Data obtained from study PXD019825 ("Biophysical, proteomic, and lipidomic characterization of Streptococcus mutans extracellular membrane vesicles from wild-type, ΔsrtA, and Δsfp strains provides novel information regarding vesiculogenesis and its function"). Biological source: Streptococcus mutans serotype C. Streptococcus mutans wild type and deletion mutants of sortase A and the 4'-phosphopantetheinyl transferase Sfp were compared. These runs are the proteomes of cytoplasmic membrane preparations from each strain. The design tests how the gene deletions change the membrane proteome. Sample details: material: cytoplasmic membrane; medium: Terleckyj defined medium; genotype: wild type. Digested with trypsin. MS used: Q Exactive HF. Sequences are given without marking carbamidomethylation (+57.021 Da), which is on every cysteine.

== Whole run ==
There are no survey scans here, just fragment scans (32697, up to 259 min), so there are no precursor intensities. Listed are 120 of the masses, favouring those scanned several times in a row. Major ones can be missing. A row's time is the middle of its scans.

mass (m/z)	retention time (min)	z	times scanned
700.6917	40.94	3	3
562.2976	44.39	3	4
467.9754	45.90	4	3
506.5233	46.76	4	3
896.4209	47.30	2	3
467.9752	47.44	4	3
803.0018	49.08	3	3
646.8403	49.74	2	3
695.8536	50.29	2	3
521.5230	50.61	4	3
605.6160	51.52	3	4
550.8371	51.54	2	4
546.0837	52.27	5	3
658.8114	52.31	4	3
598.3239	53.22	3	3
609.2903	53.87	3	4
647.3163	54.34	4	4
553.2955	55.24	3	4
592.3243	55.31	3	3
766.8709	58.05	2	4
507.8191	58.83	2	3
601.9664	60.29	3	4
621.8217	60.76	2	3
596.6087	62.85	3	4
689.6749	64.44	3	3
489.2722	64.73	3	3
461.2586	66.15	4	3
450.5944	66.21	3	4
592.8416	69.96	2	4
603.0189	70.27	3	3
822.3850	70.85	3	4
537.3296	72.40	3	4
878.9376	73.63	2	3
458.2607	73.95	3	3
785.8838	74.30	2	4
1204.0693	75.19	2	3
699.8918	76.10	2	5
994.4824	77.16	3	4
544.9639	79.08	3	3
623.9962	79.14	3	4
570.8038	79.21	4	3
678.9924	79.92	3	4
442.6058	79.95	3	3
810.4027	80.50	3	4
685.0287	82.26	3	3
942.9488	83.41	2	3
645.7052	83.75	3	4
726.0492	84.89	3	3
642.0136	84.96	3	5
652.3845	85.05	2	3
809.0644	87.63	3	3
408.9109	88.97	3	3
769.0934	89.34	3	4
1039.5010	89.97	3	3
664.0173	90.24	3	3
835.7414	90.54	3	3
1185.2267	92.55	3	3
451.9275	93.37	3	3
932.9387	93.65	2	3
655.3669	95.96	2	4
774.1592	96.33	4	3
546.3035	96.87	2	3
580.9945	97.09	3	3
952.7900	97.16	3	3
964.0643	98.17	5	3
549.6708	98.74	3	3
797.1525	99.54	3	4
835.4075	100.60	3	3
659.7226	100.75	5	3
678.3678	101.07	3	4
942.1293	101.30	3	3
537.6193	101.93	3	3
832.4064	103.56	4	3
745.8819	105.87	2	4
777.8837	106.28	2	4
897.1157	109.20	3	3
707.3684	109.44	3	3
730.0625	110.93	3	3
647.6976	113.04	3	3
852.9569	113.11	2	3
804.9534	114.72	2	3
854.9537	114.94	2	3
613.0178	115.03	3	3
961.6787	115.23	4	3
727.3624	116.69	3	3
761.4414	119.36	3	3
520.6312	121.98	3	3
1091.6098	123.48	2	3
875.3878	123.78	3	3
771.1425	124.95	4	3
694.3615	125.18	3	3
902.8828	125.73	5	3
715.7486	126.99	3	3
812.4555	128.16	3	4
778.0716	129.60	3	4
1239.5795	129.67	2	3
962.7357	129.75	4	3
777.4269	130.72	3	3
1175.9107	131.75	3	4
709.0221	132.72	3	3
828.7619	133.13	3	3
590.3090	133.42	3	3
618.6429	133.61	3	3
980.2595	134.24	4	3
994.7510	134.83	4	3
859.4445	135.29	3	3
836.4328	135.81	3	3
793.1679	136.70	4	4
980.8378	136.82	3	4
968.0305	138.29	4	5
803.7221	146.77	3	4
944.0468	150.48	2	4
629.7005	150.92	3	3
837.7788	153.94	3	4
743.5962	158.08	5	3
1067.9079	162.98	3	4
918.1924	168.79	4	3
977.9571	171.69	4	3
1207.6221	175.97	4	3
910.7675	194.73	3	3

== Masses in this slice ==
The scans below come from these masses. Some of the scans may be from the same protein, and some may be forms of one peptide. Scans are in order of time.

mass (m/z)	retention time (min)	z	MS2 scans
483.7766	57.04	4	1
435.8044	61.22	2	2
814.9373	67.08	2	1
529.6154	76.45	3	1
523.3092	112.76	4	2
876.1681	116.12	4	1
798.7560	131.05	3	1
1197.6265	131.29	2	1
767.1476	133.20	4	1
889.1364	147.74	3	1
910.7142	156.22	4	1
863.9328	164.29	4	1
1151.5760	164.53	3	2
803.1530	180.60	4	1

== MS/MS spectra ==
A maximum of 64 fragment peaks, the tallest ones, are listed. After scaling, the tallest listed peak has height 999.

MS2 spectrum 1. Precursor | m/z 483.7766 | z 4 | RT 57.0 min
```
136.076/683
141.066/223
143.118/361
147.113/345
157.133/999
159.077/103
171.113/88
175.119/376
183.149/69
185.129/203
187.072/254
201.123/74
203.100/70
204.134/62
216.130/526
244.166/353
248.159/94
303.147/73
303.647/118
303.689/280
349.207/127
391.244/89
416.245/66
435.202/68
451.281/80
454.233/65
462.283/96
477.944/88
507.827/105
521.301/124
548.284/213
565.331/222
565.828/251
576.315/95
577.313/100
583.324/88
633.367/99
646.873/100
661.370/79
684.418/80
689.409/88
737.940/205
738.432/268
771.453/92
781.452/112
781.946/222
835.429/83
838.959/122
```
Likeliest peptide: AIADSPIKREELFITTK
Posterior probability: 99%
Source protein: Reductase (SMU_837, Q8DUR6)
Fragment annotation:
  157.133 a2
  147.113 y1
  737.940 y12^2+
  185.129 b2
  349.207 y3
  521.301 y13^3+
  838.959 y14^2+
  781.452 y13^2+
  462.283 y4
  248.159 y2
  583.324 y15^3+
  689.409 y11^2+
Another precursor seems to contribute: YRDLISSLGLRR [z=3] - y1 175.119, b3 435.202, b4 548.284, b5 661.370, b7 835.429

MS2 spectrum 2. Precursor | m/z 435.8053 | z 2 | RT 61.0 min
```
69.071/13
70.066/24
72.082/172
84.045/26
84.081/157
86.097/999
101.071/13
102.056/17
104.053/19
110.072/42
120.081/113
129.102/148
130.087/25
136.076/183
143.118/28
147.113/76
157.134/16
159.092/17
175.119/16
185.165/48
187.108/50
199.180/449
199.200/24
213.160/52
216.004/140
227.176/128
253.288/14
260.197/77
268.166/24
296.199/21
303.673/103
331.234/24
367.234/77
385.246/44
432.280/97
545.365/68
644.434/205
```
Likeliest peptide: LIVITALK
Posterior probability: 99%
Source protein: DUF1836 domain-containing protein (IGS65_003490, A0AAX1K5D8)
Fragment annotation:
  86.097 imm. L/I
  199.180 a2
  644.434 y6
  72.082 imm. V
  84.081 imm. K-17
  129.102 y1-18
  227.176 b2
  432.280 y4
  260.197 y2
  147.113 y1
  545.365 y5
  213.160 int(IV)
  185.165 int(IV-28)
  385.246 int(VITA)
  130.087 y1-17
  331.234 y3

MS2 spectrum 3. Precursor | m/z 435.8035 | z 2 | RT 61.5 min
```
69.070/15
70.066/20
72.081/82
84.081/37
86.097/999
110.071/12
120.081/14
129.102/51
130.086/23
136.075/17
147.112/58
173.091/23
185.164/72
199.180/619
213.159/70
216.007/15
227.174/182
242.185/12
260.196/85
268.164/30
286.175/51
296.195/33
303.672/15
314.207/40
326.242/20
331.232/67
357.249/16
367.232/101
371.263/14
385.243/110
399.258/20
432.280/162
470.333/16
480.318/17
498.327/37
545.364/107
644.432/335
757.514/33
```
Same precursor as scan 2. The peaks in common include scan 2's b2, y1, y2, y3, y4, y5 and y6.
Likeliest peptide: LIVITALK
Posterior probability: 99%
Source protein: DUF1836 domain-containing protein (IGS65_003490, A0AAX1K5D8)
Fragment annotation:
  86.097 imm. L/I
  199.180 a2
  644.432 y6
  227.174 b2
  432.280 y4
  385.243 int(VITA)
  545.364 y5
  260.196 y2
  72.081 imm. V
  185.164 int(IV-28)
  213.159 int(IV)
  331.232 y3
  147.112 y1
  129.102 y1-18
  286.175 int(ITA)
  314.207 y3-17
  84.081 imm. K-17
  757.514 y7
  268.164 int(ITA-18)
  130.086 y1-17
  173.091 int(TA)
  326.242 b3
  399.258 int(ITAL)
  242.185 y2-18

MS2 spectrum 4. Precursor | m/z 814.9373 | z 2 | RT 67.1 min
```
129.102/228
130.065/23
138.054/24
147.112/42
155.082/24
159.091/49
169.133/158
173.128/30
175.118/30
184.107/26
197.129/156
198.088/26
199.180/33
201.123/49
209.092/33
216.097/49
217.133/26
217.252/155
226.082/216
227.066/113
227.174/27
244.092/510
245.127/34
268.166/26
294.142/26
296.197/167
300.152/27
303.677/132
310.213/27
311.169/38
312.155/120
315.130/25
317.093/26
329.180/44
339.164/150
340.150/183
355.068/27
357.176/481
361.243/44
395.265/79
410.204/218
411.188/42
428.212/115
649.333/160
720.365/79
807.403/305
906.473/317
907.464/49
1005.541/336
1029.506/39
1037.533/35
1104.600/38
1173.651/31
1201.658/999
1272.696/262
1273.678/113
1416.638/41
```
Likeliest peptide: QDIAPVVVSACQTLK
Posterior probability: 99%
Source protein: DUF1836 domain-containing protein (IGS65_003490, A0AAX1K5D8)
Fragment annotation:
  1201.658 y11
  244.092 b2
  357.176 b3
  1005.541 y9
  906.473 y8
  807.403 y7
  1272.696 y12
  129.102 y1-18
  410.204 b4-18
  226.082 b2-18
  340.150 b3-17
  296.197 int(PVV)
  649.333 y5
  169.133 int(PV-28)
  197.129 int(PV)
  339.164 b3-18
  428.212 b4
  227.066 b2-17
  720.365 y6
  395.265 int(PVVV)
  216.097 a2
  361.243 y3
  329.180 a3
  411.188 b4-17
  147.112 y1
  1104.600 y10
  300.152 int(DIA)
  268.166 int(APV)

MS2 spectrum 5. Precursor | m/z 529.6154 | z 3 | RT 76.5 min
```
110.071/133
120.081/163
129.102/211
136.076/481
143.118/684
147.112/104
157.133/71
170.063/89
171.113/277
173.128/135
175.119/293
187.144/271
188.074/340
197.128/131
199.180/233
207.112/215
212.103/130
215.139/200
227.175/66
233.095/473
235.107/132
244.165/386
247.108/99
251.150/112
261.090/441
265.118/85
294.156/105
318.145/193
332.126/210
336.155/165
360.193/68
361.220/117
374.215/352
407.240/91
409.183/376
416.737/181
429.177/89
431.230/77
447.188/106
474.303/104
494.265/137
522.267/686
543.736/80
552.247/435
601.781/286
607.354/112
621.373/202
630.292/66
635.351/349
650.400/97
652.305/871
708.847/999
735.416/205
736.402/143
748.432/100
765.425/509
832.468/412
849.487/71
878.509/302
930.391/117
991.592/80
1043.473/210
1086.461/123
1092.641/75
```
Likeliest peptide: MEAYTLIN(deam)GVHIPK
Posterior probability: 98%
Source protein: Reductase (SMU_837, Q8DUR6)
Fragment annotation:
  765.425 y7
  136.076 imm. Y
  233.095 a2
  261.090 b2
  244.165 y2
  409.183 int(N(deam)GVH)
  878.509 y8
  129.102 y1-18
  332.126 b3
  318.145 int(AYT-18)
  336.155 int(AYT)
  110.071 imm. H
  294.156 int(GVH)
  147.112 y1
  650.400 y6
  407.240 int(GVHI)
  991.592 y9
  1092.641 y10

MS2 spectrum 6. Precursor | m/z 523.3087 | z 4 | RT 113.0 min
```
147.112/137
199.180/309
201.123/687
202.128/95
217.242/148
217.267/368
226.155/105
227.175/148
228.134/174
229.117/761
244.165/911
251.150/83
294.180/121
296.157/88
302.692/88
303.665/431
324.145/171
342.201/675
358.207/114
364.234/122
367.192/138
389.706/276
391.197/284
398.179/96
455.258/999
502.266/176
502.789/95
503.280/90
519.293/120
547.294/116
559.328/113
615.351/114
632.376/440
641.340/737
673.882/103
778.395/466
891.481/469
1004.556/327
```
Likeliest peptide: LKLNYLDLLLIHWPNPK
Posterior probability: 98%
Source protein: Reductase (SMU_837, Q8DUR6)
Fragment annotation:
  455.258 y4
  244.165 y2
  229.117 int(LD)
  641.340 y5
  201.123 int(LD-28)
  342.201 int(LDL)
  891.481 y7
  778.395 y6
  632.376 b5
  1004.556 y8
  199.180 int(LL-28)
  391.197 int(LNY)
  389.706 y6^2+
  228.134 y4^2+
  324.145 int(HW)
  227.175 int(LL)
  147.112 y1
  364.234 b6-18^2+
  519.293 int(KLNY)
  358.207 y3
  615.351 b5-17
  559.328 y9^2+
  226.155 b4-18^2+
  398.179 int(WPN)
  502.789 y8^2+
  202.128 int(LD-28) 13C
  251.150 int(IH)

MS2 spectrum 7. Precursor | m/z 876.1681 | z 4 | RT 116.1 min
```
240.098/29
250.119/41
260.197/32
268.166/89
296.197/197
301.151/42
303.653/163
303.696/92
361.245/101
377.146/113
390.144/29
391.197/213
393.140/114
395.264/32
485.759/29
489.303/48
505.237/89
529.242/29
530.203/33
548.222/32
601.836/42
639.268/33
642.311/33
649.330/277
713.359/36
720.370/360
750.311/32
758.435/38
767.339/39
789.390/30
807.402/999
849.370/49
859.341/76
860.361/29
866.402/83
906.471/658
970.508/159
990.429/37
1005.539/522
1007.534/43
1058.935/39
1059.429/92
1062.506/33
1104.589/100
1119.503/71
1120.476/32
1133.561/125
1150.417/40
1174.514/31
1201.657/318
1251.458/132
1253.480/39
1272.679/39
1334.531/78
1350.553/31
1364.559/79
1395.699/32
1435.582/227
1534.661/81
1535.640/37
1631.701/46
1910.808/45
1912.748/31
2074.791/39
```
Relative to scan 4, this peptide measures about 1872.78 Da heavier. Recurring here: scan 4's y3, y5, y6, y7, y8, y9 and y11.
Likeliest peptide: NLYNDFVTCMNTDERQDIAPVVVSACQTLK
Posterior probability: 99%
Source protein: DUF1836 domain-containing protein (IGS65_003490, A0AAX1K5D8)
Fragment annotation:
  807.402 y7
  906.471 y8
  1005.539 y9
  720.370 y6
  1201.657 y11
  649.330 y5
  391.197 b3
  296.197 int(PVV)
  393.140 int(YND)
  377.146 int(NDF)
  361.245 y3
  1059.429 b17^2+ 13C
  505.237 b4
  268.166 int(APV)
  866.402 b7
  849.370 b7-17
  489.303 y4
  767.339 b6
  1058.935 b17^2+
  750.311 b6-17
  260.197 y2
  395.264 int(PVVV)
  789.390 y7-18
  390.144 int(CQT)

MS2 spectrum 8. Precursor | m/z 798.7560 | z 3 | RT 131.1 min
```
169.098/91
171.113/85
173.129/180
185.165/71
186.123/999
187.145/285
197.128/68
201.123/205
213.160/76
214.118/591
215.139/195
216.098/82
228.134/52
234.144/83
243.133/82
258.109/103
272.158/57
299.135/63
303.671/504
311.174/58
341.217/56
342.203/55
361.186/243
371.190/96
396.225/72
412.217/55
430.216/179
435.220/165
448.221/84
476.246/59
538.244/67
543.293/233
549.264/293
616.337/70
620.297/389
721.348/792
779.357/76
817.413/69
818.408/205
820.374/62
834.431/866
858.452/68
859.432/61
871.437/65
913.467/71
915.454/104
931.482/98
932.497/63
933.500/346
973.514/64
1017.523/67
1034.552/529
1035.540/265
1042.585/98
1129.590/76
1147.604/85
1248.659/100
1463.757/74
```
Likeliest peptide: NVFSIQEISQTLTVLTANNSSK
Posterior probability: 99%
Source protein: DUF1836 domain-containing protein (IGS65_003490, A0AAX1K5D8)
Fragment annotation:
  186.123 a2
  834.431 y8
  721.348 y7
  214.118 b2
  1034.552 y10
  620.297 y6
  933.500 y9
  549.264 y5
  187.145 int(TL-28)
  361.186 b3
  543.293 b5-18
  818.408 b7
  201.123 int(SI)
  215.139 int(TL)
  173.129 int(SI-28)
  430.216 b4-18
  435.220 y4
  258.109 int(QE)
  1248.659 y12
  931.482 b8
  371.190 int(IQE)
  448.221 b4
  234.144 y2
  216.098 int(SQ)
  243.133 int(EI)
  213.160 int(VL)
  1463.757 y14
  913.467 b8-18
  185.165 int(VL-28)
  616.337 y12-17^2+
  817.413 y8-17
  197.128 int(TL-18)
  1017.523 y19^2+
  476.246 int(FSIQ)

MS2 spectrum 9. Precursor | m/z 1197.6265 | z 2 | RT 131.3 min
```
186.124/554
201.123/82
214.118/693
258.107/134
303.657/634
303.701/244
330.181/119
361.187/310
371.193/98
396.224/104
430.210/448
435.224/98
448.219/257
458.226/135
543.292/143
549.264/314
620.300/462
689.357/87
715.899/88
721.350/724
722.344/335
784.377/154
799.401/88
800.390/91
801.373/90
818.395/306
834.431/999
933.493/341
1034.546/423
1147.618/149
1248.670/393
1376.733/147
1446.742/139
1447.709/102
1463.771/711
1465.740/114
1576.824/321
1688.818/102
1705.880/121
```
Same neutral mass as scan 8, in a different charge state and at about the same time. Recurring here: scan 8's y5, y6, y7, y8, y9, y10, y12 and y14.
Likeliest peptide: NVFSIQEISQTLTVLTANNSSK
Posterior probability: 99%
Source protein: DUF1836 domain-containing protein (IGS65_003490, A0AAX1K5D8)
Fragment annotation:
  834.431 y8
  721.350 y7
  1463.771 y14
  214.118 b2
  186.124 a2
  620.300 y6
  430.210 b4-18
  1034.546 y10
  1248.670 y12
  933.493 y9
  1576.824 y15
  549.264 y5
  361.187 b3
  818.395 b7
  448.219 b4
  1147.618 y11
  1376.733 y13
  543.292 b5-18
  1446.742 y14-17
  458.226 int(SIQE)
  258.107 int(QE)
  1705.880 y16
  371.193 int(IQE)
  435.224 y4
  800.390 b7-18
  801.373 b7-17
  689.357 b6
  201.123 int(SI)

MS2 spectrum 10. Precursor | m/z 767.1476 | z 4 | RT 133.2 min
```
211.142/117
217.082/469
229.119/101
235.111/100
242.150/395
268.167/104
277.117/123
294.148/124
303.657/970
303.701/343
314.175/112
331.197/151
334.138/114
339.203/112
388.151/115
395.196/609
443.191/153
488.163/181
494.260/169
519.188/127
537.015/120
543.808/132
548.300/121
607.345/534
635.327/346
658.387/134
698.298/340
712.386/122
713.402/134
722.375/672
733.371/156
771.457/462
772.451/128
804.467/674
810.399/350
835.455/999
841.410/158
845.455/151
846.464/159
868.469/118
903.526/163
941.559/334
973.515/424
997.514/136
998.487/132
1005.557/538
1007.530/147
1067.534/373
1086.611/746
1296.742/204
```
Likeliest peptide: no reliable match

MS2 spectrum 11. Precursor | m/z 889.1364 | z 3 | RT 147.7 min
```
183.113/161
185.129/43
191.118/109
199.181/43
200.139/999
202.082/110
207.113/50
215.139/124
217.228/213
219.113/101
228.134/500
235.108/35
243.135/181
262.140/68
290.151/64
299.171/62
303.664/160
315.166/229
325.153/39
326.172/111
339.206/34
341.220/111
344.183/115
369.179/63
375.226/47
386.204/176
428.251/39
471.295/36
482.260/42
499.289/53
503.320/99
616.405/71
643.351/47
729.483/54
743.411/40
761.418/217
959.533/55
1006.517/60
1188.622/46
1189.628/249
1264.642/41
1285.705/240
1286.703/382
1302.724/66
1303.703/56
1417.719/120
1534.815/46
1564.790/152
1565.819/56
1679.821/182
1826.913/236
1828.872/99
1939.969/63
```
Likeliest peptide: NILSNLAIFDFDLTEDDILKLDK
Posterior probability: 99%
Source protein: Reductase (SMU_837, Q8DUR6)
Fragment annotation:
  200.139 a2
  228.134 b2
  1189.628 y10
  1285.705 y11-17
  1826.913 y15
  315.166 int(LSN)
  1679.821 y14
  386.204 int(SNLA)
  1564.790 y13
  215.139 int(LT)
  1417.719 y12
  344.183 int(LTE)
  341.220 b3
  326.172 int(LTE-18)
  202.082 int(SN)
  503.320 y4
  616.405 y5
  262.140 y2
  1302.724 y11
  1939.969 y16
  299.171 int(NLA)
  959.533 y8
  729.483 y6
  643.351 y11-17^2+
  375.226 y3
  185.129 int(LA)
  428.251 b4

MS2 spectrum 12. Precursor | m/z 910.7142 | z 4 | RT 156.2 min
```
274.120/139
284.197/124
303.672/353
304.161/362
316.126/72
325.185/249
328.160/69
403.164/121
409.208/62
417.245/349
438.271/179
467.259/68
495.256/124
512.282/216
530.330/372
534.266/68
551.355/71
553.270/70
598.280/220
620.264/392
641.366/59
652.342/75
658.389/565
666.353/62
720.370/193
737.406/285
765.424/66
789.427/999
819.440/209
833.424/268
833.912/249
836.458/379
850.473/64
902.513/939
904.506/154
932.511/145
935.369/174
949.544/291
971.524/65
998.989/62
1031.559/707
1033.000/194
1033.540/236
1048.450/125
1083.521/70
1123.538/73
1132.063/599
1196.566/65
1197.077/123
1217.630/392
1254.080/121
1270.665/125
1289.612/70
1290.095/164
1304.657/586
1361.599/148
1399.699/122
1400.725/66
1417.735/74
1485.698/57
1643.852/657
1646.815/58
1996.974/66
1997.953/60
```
Likeliest peptide: no peptide assigned

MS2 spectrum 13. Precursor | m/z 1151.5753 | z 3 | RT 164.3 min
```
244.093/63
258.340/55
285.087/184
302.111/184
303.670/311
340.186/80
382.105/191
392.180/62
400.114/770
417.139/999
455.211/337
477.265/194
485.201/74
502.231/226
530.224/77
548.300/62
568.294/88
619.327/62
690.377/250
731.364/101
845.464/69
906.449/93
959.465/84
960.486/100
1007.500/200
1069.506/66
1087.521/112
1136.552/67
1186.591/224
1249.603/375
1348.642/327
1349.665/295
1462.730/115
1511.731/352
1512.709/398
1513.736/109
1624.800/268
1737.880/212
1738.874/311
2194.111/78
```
Likeliest peptide: WDDLPELDLYLDQVLLYVNQTTDAAASKDK
Posterior probability: 90%
Source protein: DUF1836 domain-containing protein (IGS65_003490, A0AAX1K5D8)
Fragment annotation:
  417.139 b3
  1249.603 y12
  1511.731 y14
  455.211 int(DLPE)
  1738.874 y16 13C
  1624.800 y15
  690.377 y7
  502.231 a4
  1737.880 y16
  1007.500 y10
  477.265 y4
  302.111 b2
  906.449 y9
  568.294 int(PELDL)
  340.186 int(LPE)
  530.224 b4
  244.093 int(DQ)
  548.300 y5
  392.180 int(DLY)

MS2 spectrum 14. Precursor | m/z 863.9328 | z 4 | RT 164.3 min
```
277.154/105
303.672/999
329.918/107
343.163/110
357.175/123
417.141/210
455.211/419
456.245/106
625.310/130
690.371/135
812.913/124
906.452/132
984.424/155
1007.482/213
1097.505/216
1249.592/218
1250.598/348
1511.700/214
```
The same neutral mass as scan 13, at another charge and at about the same time. Shared peaks include scan 13's b3, y7, y9, y10, y12 and y14.
Likeliest peptide: WDDLPELDLYLDQVLLYVNQTTDAAASKDK
Posterior probability: 90%
Source protein: DUF1836 domain-containing protein (IGS65_003490, A0AAX1K5D8)
Fragment annotation:
  455.211 int(DLPE)
  1249.592 y12
  1097.505 b9
  1511.700 y14
  1007.482 y10
  417.141 b3
  984.424 b8
  690.371 y7
  906.452 y9
  625.310 y12^2+
  812.913 y15^2+
  357.175 int(LDQ)
  456.245 int(LDQV)

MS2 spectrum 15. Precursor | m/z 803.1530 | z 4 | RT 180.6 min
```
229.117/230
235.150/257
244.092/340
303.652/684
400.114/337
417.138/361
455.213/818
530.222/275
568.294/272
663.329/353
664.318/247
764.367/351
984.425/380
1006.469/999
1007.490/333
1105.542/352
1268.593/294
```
Relative to scan 14, the neutral mass is about 243.12 Da lighter. Recurring here: that scan's b3 and b8. Moved by the same mass: that scan's y9 to 663.329 (y7 here), y10 to 764.367 (y8 here), y12 to 1006.469 (y10 here), y14 to 1268.593 (y12 here).
Likeliest peptide: WDDLPELDLYLDQVLLYVNQTTDAAASK
Posterior probability: 90%
Source protein: DUF1836 domain-containing protein (IGS65_003490, A0AAX1K5D8)
Fragment annotation:
  1006.469 y10
  455.213 int(DLPE)
  984.425 b8
  417.138 b3
  663.329 y7
  1105.542 y11
  764.367 y8
  244.092 int(DQ)
  1268.593 y12
  530.222 b4
  568.294 int(PELDL)
  229.117 int(DL)

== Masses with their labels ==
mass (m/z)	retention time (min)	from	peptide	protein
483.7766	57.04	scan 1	AIADSPIKREELFITTK	Reductase (Q8DUR6)
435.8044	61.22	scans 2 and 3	LIVITALK	DUF1836 domain-containing protein (A0AAX1K5D8)
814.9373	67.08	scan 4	QDIAPVVVSACQTLK	DUF1836 domain-containing protein (A0AAX1K5D8)
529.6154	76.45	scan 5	MEAYTLIN(deam)GVHIPK	Reductase (Q8DUR6)
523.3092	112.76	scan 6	LKLNYLDLLLIHWPNPK	Reductase (Q8DUR6)
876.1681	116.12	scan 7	NLYNDFVTCMNTDERQDIAPVVVSACQTLK	DUF1836 domain-containing protein (A0AAX1K5D8)
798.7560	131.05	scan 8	NVFSIQEISQTLTVLTANNSSK	DUF1836 domain-containing protein (A0AAX1K5D8)
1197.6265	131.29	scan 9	NVFSIQEISQTLTVLTANNSSK	DUF1836 domain-containing protein (A0AAX1K5D8)
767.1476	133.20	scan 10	no label	-
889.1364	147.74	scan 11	NILSNLAIFDFDLTEDDILKLDK	Reductase (Q8DUR6)
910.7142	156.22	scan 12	no label	-
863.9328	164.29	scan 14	WDDLPELDLYLDQVLLYVNQTTDAAASKDK	DUF1836 domain-containing protein (A0AAX1K5D8)
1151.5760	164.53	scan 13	WDDLPELDLYLDQVLLYVNQTTDAAASKDK	DUF1836 domain-containing protein (A0AAX1K5D8)
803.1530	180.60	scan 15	WDDLPELDLYLDQVLLYVNQTTDAAASK	DUF1836 domain-containing protein (A0AAX1K5D8)

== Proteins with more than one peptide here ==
- Scans 1, 5, 6 and 11: 4 peptides of Reductase (SMU_837, Q8DUR6). These scans cover residues 1-14, 58-74, 96-112 and 243-265 of its 280 residues.
- Scans 2, 3, 4, 7, 8, 9, 13, 14 and 15: 6 peptides of DUF1836 domain-containing protein (IGS65_003490, A0AAX1K5D8). These scans cover residues 9-38 and 70-129 of its 156 residues.